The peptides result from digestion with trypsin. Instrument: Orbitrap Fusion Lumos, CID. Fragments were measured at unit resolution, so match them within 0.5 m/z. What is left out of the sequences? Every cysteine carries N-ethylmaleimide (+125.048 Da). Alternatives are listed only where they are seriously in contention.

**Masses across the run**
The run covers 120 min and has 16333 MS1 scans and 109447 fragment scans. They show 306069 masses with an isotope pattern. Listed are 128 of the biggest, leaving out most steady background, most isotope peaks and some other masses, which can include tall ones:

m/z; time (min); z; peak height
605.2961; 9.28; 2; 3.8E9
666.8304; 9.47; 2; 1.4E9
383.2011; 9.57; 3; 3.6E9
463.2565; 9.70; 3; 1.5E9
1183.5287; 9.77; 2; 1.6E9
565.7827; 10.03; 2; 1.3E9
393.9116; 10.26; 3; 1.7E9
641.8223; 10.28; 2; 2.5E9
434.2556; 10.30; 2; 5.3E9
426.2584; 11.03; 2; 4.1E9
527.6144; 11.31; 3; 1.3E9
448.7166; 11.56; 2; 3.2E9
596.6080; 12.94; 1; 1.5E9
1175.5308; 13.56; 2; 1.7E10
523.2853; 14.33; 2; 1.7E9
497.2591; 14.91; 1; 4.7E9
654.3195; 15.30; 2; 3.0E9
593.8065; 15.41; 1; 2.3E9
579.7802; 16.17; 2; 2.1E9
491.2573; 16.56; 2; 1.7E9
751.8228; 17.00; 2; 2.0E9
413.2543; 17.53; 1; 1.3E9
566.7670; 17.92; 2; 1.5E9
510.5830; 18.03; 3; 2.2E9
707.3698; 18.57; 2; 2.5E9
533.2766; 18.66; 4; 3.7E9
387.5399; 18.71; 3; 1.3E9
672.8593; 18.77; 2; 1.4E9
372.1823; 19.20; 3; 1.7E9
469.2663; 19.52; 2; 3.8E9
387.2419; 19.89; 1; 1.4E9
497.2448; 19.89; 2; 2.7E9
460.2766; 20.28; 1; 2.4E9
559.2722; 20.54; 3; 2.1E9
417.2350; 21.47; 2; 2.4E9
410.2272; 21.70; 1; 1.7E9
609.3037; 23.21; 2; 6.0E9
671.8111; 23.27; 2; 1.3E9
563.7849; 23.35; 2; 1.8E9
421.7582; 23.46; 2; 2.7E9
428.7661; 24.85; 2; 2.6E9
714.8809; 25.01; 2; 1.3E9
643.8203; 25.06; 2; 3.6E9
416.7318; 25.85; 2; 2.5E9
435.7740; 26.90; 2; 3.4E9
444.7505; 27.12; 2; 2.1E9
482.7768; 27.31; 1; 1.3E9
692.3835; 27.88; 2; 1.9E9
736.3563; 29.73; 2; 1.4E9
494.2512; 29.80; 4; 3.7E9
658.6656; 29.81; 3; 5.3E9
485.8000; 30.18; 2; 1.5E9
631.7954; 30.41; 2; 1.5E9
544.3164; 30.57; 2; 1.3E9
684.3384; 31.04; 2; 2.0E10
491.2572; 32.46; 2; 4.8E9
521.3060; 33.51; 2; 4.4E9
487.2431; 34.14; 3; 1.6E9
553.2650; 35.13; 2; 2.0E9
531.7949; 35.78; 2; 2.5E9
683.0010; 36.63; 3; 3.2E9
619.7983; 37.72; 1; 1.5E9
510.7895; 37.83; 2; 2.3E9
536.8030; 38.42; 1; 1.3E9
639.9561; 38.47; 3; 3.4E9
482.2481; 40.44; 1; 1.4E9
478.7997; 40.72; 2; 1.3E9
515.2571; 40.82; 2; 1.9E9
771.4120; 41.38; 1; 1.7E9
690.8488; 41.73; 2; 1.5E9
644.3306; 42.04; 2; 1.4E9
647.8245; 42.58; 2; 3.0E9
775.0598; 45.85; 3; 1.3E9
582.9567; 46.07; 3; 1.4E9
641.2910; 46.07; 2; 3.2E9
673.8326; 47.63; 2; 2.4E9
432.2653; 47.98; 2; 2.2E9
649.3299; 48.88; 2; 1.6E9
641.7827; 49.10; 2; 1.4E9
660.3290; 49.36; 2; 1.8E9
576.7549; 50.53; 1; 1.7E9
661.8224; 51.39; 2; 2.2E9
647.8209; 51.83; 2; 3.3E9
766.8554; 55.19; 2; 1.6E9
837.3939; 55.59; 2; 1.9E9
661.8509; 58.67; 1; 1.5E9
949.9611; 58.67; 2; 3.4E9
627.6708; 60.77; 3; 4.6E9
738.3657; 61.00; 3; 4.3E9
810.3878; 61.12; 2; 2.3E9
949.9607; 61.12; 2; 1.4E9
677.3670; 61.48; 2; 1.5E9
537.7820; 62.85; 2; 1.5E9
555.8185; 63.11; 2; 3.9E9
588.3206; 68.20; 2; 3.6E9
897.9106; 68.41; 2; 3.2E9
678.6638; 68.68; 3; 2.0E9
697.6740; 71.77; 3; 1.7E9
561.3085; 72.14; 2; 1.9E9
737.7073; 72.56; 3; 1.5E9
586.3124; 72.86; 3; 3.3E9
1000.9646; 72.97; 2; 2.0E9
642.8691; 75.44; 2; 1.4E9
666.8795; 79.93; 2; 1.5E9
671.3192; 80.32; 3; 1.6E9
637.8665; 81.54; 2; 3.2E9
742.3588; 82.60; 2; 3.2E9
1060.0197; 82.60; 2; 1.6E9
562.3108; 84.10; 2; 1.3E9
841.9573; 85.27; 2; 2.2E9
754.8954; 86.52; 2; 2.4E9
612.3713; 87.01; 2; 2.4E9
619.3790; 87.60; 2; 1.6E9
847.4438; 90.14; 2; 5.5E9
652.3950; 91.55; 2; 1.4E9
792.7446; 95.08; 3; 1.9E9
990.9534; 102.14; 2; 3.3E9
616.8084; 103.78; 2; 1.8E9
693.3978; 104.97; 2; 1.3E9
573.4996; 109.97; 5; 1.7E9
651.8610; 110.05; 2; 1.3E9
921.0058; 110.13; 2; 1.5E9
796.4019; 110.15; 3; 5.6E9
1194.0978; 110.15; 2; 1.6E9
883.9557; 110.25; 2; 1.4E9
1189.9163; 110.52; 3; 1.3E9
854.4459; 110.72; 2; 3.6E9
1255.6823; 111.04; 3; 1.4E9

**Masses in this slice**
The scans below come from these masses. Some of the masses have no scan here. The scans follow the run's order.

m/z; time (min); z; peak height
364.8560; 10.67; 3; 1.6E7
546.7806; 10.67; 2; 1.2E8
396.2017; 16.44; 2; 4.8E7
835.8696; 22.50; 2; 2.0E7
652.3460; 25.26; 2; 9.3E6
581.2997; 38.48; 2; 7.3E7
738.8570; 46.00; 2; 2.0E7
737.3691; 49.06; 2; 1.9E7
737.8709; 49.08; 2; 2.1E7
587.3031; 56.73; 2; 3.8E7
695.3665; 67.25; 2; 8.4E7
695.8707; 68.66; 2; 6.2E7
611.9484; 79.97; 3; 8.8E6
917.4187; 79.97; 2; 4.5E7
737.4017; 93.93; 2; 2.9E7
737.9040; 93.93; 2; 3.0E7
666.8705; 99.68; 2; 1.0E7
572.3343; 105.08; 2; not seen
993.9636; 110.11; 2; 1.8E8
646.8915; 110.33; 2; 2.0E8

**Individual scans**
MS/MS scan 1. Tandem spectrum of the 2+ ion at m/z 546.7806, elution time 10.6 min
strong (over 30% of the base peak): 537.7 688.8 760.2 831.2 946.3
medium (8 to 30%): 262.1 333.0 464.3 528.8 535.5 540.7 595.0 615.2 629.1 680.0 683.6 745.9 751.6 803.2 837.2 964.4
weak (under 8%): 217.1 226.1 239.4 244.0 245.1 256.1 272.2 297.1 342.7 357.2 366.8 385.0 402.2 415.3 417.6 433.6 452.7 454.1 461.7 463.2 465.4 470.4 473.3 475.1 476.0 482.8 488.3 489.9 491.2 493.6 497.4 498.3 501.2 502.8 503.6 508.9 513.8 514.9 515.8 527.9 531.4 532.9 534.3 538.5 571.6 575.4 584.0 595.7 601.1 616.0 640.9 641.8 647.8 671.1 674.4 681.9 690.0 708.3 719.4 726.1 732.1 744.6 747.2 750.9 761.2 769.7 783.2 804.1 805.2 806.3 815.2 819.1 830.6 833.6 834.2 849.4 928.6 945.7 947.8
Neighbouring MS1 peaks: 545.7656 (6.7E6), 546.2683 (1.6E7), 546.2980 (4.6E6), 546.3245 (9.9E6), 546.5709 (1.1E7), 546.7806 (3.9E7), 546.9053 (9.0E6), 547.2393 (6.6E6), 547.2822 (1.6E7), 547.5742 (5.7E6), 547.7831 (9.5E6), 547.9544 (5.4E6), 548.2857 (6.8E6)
Assignments:
262.1 → y2+ +DK
333.0 → y3+ +A
595.0 → y5+ +MM
708.3 → y6+ +I
837.2 → y7+ +E
256.1 → b2+ +VR
385.0 → b3+ +E
629.1 → b5+ +IM
760.2 → b6+ +M
831.2 → b7+ +A
946.3 → b8+ +D
244.0 → y2-H2O+
537.7 → parent-H2O++
761.2 → b6+ isotope
Potential peptides: {"VREIMMADK": 0.99}

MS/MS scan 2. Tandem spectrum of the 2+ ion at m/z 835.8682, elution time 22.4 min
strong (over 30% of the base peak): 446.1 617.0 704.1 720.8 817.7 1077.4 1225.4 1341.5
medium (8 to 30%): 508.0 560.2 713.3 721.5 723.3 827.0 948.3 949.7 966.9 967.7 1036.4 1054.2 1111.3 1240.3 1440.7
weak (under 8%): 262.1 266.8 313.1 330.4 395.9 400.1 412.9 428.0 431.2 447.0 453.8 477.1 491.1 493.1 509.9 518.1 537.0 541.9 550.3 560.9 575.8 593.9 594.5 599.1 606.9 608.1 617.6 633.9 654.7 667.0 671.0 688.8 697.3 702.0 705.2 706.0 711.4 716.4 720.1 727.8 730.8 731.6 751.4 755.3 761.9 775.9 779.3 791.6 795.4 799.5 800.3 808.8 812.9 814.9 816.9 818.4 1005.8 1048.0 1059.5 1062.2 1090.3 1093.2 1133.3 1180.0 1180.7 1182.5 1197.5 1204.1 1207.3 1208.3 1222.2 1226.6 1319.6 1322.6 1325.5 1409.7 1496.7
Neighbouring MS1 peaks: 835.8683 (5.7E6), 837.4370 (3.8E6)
Assignments:
262.1 → y2+ +SR
446.1 → y4+ +PS
560.2 → y5+ +N
617.0 → y6+ +G
704.1 → y7+ +S
948.3 → y9+ +DE
1077.4 → y10+ +E
1240.3 → y11+ +Y
1341.5 → y12+ +T
1440.7 → y13+ +V
720.8 → y13++
431.2 → b4+
723.3 → b6+ +YE
1054.2 → b9+ +DES
1111.3 → b10+ +G
1225.4 → b11+ +N
1322.6 → b12+ +P
1409.7 → b13+ +S
1036.4 → b9-H2O+
827.0 → parent-H2O++
447.0 → y4+ isotope
1226.6 → b11+ isotope
Potential peptides: {"MVVTYEDESGNPSSR": 0.99}

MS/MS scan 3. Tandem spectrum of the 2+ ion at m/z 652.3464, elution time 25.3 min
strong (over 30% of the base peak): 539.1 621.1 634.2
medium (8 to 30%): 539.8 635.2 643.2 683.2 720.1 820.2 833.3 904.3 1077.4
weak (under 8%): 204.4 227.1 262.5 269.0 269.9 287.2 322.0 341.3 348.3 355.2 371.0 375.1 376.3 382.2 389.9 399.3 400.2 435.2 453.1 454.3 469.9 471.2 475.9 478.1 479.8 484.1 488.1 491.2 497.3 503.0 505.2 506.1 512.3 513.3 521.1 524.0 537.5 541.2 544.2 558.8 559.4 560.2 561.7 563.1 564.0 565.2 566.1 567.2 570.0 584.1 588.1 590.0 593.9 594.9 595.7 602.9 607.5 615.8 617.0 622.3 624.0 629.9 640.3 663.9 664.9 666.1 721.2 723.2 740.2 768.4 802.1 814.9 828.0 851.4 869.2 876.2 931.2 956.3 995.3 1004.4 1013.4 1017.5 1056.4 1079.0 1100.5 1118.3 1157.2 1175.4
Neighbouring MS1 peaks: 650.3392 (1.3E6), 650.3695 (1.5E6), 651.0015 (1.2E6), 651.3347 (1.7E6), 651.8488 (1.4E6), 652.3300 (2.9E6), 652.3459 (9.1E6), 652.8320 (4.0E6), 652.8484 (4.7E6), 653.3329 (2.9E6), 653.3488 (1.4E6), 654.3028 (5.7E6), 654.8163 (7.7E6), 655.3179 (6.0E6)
Assignments:
435.2 → y5+
564.0 → y6+ +E
621.1 → y7+ +G
720.1 → y8+ +V
833.3 → y9+ +I
904.3 → y10+ +A
1017.5 → y11+ +L
1118.3 → y12+ +T
400.2 → b4+
471.2 → b5+ +A
584.1 → b6+ +I
683.2 → b7+ +V
740.2 → b8+ +G
869.2 → b9+ +E
956.3 → b10+ +S
1013.4 → b11+ +G
1157.2 → b13+ +SG
382.2 → b4-H2O+
453.1 → b5-H2O+
566.1 → b6-H2O+
567.2 → b6-NH3+
666.1 → b7-NH3+
643.2 → parent-H2O++
565.2 → y6+ isotope
721.2 → y8+ isotope
Potential peptides: {"GQTLAIVGESGSGK": 0.99}

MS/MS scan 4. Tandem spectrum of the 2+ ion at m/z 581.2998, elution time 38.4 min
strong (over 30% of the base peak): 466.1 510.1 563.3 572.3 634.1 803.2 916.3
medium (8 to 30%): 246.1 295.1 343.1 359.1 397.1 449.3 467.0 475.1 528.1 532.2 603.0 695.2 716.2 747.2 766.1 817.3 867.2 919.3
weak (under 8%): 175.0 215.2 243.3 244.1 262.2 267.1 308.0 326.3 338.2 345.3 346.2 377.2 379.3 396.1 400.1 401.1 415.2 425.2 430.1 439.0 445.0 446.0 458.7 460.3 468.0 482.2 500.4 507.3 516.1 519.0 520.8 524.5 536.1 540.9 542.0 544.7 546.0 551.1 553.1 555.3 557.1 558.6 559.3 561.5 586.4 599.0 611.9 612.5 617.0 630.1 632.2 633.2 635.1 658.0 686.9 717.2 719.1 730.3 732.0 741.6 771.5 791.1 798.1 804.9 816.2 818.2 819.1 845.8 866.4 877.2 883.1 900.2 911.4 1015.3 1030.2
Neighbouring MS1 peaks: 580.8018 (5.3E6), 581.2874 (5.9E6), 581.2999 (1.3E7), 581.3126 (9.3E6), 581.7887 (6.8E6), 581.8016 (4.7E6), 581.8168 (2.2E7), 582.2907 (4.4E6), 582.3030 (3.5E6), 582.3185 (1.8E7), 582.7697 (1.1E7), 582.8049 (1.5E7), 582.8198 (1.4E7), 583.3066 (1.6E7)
Assignments:
475.1 → y4+
603.0 → y5+ +Q
716.2 → y6+ +L
803.2 → y7+ +S
916.3 → y8+ +I
246.1 → b2+ +MN
359.1 → b3+ +I
446.0 → b4+ +S
559.3 → b5+ +L
900.2 → b8+ +QNV
1015.3 → b9+ +D
343.1 → y3-H2O+
572.3 → parent-H2O++
717.2 → y6+ isotope
Potential peptides: {"MNISLQNVDK": 0.99}

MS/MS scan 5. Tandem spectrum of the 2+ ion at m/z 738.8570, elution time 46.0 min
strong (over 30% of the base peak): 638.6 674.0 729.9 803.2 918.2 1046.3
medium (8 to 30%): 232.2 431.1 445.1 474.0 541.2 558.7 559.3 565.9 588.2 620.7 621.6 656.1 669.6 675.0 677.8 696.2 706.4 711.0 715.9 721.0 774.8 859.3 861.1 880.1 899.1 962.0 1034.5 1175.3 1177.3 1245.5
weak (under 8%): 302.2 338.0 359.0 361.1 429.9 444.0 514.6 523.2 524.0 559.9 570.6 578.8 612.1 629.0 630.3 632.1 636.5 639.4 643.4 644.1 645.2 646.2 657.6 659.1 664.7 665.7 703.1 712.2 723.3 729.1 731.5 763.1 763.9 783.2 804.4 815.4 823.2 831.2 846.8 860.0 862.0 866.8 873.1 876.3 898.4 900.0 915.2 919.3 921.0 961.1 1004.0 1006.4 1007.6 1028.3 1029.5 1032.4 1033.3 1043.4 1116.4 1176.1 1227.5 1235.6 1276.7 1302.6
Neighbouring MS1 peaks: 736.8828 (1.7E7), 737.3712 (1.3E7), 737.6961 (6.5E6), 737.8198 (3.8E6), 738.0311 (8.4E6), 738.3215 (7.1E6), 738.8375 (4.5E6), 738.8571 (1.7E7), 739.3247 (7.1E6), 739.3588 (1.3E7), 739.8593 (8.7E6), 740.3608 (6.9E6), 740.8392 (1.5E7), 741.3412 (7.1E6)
Assignments:
232.2 → y2+ +GR
445.1 → y4+ +NV
706.4 → y6+ +FN
803.2 → y7+ +P
918.2 → y8+ +D
1046.3 → y9+ +Q
1175.3 → y10+ +E
588.2 → y10++
638.6 → y11++ +T
302.2 → b3+ +SLT
431.1 → b4+ +E
674.0 → b6+ +QD
1032.4 → b9+ +PFN
1245.5 → b11+ +NV
1302.6 → b12+ +G
1028.3 → y9-H2O+
656.1 → b6-H2O+
1227.5 → b11-H2O+
541.2 → b5-H2O+ or y5-H2O+
559.3 → y5+ or b5+
729.9 → parent-H2O++
675.0 → b6+ isotope
919.3 → y8+ isotope
1176.1 → y10+ isotope
Potential peptides: {"SLTEQDPFNNVGR": 0.99}

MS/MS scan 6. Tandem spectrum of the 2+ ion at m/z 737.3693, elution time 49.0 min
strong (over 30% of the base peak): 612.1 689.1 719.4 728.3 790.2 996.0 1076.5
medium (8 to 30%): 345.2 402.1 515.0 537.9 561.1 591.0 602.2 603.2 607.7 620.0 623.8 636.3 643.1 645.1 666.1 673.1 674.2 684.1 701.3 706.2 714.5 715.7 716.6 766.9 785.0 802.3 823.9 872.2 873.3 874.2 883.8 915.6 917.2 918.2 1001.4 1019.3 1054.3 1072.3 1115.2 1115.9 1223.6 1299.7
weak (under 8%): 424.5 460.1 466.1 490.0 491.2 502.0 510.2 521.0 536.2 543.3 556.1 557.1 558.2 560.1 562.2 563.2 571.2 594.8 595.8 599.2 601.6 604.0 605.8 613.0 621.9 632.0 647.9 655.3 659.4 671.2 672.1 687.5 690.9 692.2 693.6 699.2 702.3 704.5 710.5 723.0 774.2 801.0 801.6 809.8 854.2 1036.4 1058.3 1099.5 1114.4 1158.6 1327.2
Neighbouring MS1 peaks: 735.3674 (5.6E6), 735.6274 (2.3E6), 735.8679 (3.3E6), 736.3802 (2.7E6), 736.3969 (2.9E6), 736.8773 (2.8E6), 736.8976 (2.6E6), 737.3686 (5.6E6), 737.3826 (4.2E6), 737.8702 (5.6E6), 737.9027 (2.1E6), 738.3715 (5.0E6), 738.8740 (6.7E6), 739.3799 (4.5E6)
Assignments:
402.1 → y4+
515.0 → y5+ +I
602.2 → y6+ +S
689.1 → y7+ +S
790.2 → y8+ +T
918.2 → y9+ +Q
1019.3 → y10+ +T
1076.5 → y11+ +G
1223.6 → y12+ +F
612.1 → y12++
556.1 → b5+
684.1 → b6+ +Q
785.0 → b7+ +T
872.2 → b8+ +S
1072.3 → b10+ +SI
671.2 → y7-H2O+
1001.4 → y10-H2O+
1058.3 → y11-H2O+
537.9 → b5-H2O+
666.1 → b6-H2O+
854.2 → b8-H2O+
1054.3 → b10-H2O+
345.2 → y3+ or y7++
728.3 → parent-H2O++
Potential peptides: {"SYFGTQTSSIGGIR": 0.99}

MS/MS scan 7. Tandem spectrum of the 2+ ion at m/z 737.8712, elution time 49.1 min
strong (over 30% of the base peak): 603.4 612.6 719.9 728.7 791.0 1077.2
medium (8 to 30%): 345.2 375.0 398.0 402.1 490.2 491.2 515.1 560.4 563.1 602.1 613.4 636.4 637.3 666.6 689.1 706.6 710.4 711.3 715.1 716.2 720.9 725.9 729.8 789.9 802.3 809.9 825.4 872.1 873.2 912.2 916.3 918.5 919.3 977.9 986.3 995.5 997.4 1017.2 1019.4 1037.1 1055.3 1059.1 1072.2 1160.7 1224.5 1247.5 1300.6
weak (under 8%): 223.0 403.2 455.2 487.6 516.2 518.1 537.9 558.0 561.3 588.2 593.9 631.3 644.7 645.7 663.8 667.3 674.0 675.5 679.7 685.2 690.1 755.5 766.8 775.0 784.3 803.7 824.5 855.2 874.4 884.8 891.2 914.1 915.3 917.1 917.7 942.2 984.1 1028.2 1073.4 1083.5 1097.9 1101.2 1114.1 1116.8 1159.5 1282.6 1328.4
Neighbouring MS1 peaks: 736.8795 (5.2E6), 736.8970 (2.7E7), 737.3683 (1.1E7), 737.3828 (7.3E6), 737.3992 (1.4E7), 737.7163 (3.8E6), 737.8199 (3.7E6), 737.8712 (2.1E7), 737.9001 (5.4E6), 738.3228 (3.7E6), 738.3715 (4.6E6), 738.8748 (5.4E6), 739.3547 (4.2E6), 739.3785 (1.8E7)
Assignments:
402.1 → y4+
515.1 → y5+ +I
602.1 → y6+ +S
689.1 → y7+ +S
918.5 → y9+ +QT
1019.4 → y10+ +T
612.6 → y12++ +FG
398.0 → b3+ +SYF
872.1 → b8+
1072.2 → b10+ +SI
603.4 → y12-H2O++
537.9 → b5-H2O+
855.2 → b8-NH3+
942.2 → b9-NH3+
1055.3 → b10-NH3+
223.0 → a2+
345.2 → y3+ or y7++
403.2 → y4+ isotope
516.2 → y5+ isotope
690.1 → y7+ isotope
1073.4 → b10+ isotope
Potential peptides: {"SYFGTQTSSIGGIR selected as M+1": 0.95}

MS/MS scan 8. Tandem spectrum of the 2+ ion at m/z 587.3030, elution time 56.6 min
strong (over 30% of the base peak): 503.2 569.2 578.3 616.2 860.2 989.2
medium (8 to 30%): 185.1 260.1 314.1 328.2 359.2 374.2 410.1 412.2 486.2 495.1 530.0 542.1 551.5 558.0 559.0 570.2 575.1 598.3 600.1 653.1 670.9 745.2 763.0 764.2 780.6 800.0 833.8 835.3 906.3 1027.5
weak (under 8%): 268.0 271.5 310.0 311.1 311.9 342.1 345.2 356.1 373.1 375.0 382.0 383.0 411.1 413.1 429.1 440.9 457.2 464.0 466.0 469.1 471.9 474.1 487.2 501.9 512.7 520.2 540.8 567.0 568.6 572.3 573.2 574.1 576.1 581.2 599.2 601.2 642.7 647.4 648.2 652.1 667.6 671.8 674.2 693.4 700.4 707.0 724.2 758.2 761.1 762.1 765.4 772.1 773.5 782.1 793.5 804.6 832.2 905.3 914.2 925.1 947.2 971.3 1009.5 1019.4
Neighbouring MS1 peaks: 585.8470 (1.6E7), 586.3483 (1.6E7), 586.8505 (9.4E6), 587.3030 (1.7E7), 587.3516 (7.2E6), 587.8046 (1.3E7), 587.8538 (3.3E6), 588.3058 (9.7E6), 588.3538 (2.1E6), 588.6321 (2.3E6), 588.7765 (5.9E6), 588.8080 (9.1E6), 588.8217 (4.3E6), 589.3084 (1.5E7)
Assignments:
260.1 → y2+ +LK
374.2 → y3+ +N
503.2 → y4+ +E
616.2 → y5+ +L
745.2 → y6+ +E
860.2 → y7+ +D
989.2 → y8+ +E
495.1 → y8++
185.1 → b2+ +AL
314.1 → b3+ +E
429.1 → b4+ +D
558.0 → b5+ +E
800.0 → b7+ +LE
914.2 → b8+ +N
1027.5 → b9+ +L
356.1 → y3-H2O+
971.3 → y8-H2O+
653.1 → b6-H2O+
578.3 → parent-H2O++
375.0 → y3+ isotope
Potential peptides: {"ALEDELENLK": 0.99}

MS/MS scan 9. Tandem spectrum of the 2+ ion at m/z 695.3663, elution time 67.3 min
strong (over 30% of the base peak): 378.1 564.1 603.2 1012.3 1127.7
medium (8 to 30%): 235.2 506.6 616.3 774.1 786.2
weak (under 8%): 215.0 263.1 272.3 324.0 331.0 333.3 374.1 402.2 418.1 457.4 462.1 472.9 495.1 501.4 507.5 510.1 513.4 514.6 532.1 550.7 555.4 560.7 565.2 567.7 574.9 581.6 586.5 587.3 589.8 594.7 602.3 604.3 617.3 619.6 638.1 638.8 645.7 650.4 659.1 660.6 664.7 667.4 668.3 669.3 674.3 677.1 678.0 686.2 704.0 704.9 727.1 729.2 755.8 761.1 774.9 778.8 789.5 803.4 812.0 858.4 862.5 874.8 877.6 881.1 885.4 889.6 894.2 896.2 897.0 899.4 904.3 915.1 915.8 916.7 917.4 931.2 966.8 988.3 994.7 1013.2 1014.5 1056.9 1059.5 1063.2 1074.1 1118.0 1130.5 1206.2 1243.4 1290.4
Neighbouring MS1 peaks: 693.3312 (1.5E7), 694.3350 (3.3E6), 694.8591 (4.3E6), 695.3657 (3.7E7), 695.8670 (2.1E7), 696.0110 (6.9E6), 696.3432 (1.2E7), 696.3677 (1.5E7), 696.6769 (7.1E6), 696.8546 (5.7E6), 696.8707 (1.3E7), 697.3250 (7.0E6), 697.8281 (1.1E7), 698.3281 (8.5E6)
Assignments:
501.4 → y5+
616.3 → y6+ +D
729.2 → y7+ +I
786.2 → y8+ +G
1012.3 → y10+ +PE
506.6 → y10++
1127.7 → y11+ +D
564.1 → y11++
263.1 → b2+ +VY
378.1 → b3+ +D
774.1 → b7+
988.3 → b9+ +DV
1130.5 → b11+ +AA
1243.4 → b12+ +L
235.2 → a2+
617.3 → y6+ isotope
1013.2 → y10+ isotope
Potential peptides: {"VYDPEGIDVAALK": 0.99}

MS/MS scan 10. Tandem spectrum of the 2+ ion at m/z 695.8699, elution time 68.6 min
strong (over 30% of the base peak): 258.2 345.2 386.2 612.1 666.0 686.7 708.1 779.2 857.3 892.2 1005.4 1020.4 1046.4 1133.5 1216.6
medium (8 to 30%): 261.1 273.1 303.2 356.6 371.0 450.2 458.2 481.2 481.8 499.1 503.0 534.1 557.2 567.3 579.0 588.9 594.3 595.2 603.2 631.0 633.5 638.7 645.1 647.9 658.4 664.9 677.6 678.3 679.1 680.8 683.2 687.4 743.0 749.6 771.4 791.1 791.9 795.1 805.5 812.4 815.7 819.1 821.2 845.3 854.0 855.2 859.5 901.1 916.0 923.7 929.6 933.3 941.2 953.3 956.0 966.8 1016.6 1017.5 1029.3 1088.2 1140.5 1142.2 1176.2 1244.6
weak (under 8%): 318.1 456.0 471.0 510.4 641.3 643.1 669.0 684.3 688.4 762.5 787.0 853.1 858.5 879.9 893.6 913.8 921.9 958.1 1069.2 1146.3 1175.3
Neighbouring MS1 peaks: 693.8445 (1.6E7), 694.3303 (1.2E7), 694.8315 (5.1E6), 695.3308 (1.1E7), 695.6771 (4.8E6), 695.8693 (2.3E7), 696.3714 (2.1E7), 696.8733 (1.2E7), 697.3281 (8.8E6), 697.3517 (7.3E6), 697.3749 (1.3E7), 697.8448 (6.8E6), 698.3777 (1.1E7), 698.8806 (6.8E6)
Assignments:
450.2 → y3+ +FQR
579.0 → y4+ +E
708.1 → y5+ +E
779.2 → y6+ +A
892.2 → y7+ +I
1005.4 → y8+ +L
638.7 → y11++ +TGI
273.1 → b3+ +NTG
499.1 → b5+ +IL
612.1 → b6+ +I
683.2 → b7+ +A
812.4 → b8+ +E
941.2 → b9+ +E
481.2 → b5-H2O+
594.3 → b6-H2O+
686.7 → parent-H2O++
684.3 → b7+ isotope
Potential peptides: {"NTGILIAEEFQR": 0.99}

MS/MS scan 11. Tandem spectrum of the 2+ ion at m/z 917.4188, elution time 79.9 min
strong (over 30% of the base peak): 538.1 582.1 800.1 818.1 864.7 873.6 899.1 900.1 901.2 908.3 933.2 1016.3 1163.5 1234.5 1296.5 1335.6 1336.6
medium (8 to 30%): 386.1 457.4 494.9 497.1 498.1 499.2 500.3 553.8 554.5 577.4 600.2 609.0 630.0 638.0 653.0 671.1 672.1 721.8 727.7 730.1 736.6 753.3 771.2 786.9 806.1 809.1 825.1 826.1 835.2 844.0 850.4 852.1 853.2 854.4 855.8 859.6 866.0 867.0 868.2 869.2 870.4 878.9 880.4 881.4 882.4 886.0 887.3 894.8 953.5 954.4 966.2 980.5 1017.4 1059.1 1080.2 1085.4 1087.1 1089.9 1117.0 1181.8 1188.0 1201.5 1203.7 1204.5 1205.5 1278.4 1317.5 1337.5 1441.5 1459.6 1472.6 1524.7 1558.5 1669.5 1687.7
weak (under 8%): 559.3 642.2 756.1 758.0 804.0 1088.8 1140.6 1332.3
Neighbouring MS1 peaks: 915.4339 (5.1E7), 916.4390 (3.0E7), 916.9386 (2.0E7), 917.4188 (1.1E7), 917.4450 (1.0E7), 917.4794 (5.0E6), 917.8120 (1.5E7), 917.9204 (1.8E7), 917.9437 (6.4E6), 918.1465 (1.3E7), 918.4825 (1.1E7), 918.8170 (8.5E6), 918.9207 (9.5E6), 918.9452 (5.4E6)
Assignments:
538.1 → y4+
800.1 → y6+ +FD
1016.3 → y8+ +DT
1163.5 → y9+ +F
1234.5 → y10+ +A
1335.6 → y11+ +T
1472.6 → y12+ +H
736.6 → y12++
499.2 → b4+
600.2 → b5+ +T
671.1 → b6+ +A
818.1 → b7+ +F
933.2 → b8+ +D
1296.5 → b11+ +TFD
1459.6 → b12+ +Y
1558.5 → b13+ +V
1687.7 → b14+ +E
1278.4 → b11-H2O+
1441.5 → b12-H2O+
1669.5 → b14-H2O+
582.1 → b5-H2O+ or y9++
653.0 → y5+ or b6-H2O+
908.3 → parent-H2O++
500.3 → b4+ isotope
672.1 → b6+ isotope
1017.4 → y8+ isotope
1336.6 → y11+ isotope
Potential peptides: {"PTYHTAFDTFDYVEK": 0.99}

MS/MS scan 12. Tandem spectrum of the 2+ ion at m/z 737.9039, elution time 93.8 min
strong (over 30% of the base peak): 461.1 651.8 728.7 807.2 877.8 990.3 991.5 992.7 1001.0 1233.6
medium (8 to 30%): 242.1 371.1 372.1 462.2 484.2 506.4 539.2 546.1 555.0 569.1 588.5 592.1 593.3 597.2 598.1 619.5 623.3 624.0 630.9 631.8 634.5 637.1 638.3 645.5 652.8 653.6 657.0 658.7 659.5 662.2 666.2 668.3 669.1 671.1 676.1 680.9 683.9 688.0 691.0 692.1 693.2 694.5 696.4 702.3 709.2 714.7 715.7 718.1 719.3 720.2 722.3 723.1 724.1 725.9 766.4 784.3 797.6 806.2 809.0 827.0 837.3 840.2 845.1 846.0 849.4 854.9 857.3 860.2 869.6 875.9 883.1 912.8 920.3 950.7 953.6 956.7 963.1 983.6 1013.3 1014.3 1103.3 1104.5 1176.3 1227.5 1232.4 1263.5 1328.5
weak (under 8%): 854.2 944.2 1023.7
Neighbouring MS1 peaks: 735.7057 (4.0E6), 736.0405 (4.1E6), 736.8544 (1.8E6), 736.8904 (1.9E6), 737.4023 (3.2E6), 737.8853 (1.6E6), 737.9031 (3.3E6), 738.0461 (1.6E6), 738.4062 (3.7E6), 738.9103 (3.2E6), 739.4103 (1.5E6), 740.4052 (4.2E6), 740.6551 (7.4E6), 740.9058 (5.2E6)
Assignments:
461.1 → y4+
592.1 → y5+ +M
806.2 → y7+ +DV
990.3 → y9+ +IA
1103.3 → y10+ +I
1232.4 → y11+ +E
680.9 → y12++ +Q
242.1 → b2+ +LQ
371.1 → b3+ +E
484.2 → b4+ +I
597.2 → b5+ +I
668.3 → b6+ +A
1013.3 → b9+ +DVM
462.2 → y4+ isotope
593.3 → y5+ isotope
598.1 → b5+ isotope
Potential peptides: {"LQEIIADVMNVTK selected as M+1": 0.98}

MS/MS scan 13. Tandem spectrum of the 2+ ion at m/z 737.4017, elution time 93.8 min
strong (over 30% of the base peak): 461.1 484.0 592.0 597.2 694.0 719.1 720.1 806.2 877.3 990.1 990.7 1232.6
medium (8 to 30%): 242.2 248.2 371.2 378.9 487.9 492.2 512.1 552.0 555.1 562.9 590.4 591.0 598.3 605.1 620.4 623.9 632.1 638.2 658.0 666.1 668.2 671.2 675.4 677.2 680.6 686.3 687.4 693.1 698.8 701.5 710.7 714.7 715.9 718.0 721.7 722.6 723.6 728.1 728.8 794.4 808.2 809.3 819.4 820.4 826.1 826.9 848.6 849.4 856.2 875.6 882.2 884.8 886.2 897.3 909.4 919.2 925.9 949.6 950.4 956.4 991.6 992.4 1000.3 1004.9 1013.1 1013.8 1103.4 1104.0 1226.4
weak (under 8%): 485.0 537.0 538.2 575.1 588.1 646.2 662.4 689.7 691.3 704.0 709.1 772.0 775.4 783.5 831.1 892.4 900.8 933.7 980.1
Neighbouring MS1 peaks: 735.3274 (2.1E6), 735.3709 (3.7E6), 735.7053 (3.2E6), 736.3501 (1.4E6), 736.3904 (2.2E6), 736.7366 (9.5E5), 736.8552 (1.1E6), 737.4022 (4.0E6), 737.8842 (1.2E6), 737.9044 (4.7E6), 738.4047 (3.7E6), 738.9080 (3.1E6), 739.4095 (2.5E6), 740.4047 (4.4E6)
Assignments:
461.1 → y4+
592.0 → y5+ +M
691.3 → y6+ +V
806.2 → y7+ +D
877.3 → y8+ +A
990.1 → y9+ +I
1103.4 → y10+ +I
1232.6 → y11+ +E
371.2 → b3+ +LQE
484.0 → b4+ +I
597.2 → b5+ +I
668.2 → b6+ +A
783.5 → b7+ +D
882.2 → b8+ +V
1226.4 → b11+ +MNV
575.1 → y5-NH3+
728.1 → parent-H2O++
485.0 → b4+ isotope
598.3 → b5+ isotope
Potential peptides: {"LQEIIADVMNVTK": 0.99}

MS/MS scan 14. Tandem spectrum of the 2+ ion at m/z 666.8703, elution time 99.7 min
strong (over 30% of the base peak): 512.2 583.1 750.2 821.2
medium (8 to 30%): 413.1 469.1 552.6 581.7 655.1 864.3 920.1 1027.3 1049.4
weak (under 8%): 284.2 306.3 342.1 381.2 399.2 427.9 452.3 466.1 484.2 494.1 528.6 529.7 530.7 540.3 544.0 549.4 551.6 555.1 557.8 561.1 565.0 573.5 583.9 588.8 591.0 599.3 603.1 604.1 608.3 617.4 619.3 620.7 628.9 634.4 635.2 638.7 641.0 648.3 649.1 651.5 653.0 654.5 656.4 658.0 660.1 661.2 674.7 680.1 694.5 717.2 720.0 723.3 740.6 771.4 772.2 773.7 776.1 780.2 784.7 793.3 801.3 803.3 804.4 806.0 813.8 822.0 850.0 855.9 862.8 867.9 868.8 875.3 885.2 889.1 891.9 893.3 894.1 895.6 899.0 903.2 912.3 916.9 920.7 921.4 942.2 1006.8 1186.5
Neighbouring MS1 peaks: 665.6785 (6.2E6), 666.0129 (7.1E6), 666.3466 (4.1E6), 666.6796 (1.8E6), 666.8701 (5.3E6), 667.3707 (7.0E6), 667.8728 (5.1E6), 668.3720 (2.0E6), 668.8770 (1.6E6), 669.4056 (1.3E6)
Assignments:
469.1 → y3+ +YMR
750.2 → y6+ +PLA
821.2 → y7+ +A
920.1 → y8+ +V
1049.4 → y9+ +E
581.7 → y10++ +I
413.1 → b4+
512.2 → b5+ +V
583.1 → b6+ +A
793.3 → b8+ +PL
864.3 → b9+ +A
1027.3 → b10+ +Y
494.1 → b5-H2O+
484.2 → a5+
583.9 → b6+ isotope
822.0 → y7+ isotope
Potential peptides: {"GLIEVAPLAYMR": 0.99}

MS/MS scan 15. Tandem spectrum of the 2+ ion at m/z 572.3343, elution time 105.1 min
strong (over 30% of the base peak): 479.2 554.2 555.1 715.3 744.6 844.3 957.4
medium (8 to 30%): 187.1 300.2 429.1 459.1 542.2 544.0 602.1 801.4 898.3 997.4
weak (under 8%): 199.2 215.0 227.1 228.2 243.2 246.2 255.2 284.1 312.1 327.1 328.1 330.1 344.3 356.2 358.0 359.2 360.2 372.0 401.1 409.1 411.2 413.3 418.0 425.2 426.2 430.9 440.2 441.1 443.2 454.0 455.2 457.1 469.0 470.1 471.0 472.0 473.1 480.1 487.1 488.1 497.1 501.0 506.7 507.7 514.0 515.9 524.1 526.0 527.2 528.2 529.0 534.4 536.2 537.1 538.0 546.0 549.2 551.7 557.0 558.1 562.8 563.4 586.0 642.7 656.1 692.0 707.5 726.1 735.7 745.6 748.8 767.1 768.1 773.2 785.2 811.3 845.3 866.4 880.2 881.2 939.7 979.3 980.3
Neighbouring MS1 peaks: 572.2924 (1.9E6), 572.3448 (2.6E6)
Assignments:
246.2 → y2+ +VK
359.2 → y3+ +L
488.1 → y4+ +E
602.1 → y5+ +N
715.3 → y6+ +L
844.3 → y7+ +E
957.4 → y8+ +L
479.2 → y8++
187.1 → b2+ +SV
300.2 → b3+ +L
429.1 → b4+ +E
542.2 → b5+ +L
785.2 → b7+ +NE
898.3 → b8+ +L
997.4 → b9+ +V
411.2 → b4-H2O+
401.1 → a4+
360.2 → y3+ isotope
845.3 → y7+ isotope
Potential peptides: {"SVLELNELVK": 0.99}

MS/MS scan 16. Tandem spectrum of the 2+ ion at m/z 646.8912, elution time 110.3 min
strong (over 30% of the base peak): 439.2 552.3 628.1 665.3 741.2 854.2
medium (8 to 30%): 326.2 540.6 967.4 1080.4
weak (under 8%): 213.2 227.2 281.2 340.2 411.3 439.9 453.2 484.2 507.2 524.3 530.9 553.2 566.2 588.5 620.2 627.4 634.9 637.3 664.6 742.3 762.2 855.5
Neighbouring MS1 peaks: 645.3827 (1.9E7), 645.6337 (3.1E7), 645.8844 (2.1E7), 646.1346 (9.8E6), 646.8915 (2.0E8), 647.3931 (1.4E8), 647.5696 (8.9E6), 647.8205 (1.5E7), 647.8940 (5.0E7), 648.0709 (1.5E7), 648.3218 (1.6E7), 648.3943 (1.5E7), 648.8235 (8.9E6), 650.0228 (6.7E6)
Assignments:
628.1 → y4+
741.2 → y5+ +I
854.2 → y6+ +I
967.4 → y7+ +L
1080.4 → y8+ +I
540.6 → y8++
213.2 → b2+ +VL
326.2 → b3+ +I
439.2 → b4+ +L
552.3 → b5+ +I
665.3 → b6+ +I
411.3 → a4+
524.3 → a5+
637.3 → a6+
553.2 → b5+ isotope
742.3 → y5+ isotope
Potential peptides: {"VLILIIPQCR": 0.99}

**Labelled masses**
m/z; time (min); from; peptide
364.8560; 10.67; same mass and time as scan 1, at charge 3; VREIMMADK
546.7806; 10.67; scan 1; VREIMMADK
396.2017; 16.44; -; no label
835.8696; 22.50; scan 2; MVVTYEDESGNPSSR
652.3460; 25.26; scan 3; GQTLAIVGESGSGK
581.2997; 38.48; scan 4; MNISLQNVDK
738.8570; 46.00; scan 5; SLTEQDPFNNVGR
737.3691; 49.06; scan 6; SYFGTQTSSIGGIR
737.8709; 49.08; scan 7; SYFGTQTSSIGGIR selected as M+1
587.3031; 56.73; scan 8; ALEDELENLK
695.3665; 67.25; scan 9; VYDPEGIDVAALK
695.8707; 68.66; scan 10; NTGILIAEEFQR
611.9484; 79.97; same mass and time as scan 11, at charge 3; PTYHTAFDTFDYVEK
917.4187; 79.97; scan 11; PTYHTAFDTFDYVEK
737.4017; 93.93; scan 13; LQEIIADVMNVTK
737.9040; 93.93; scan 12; LQEIIADVMNVTK selected as M+1
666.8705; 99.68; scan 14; GLIEVAPLAYMR
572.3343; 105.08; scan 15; SVLELNELVK
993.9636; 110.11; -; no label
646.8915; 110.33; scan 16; VLILIIPQCR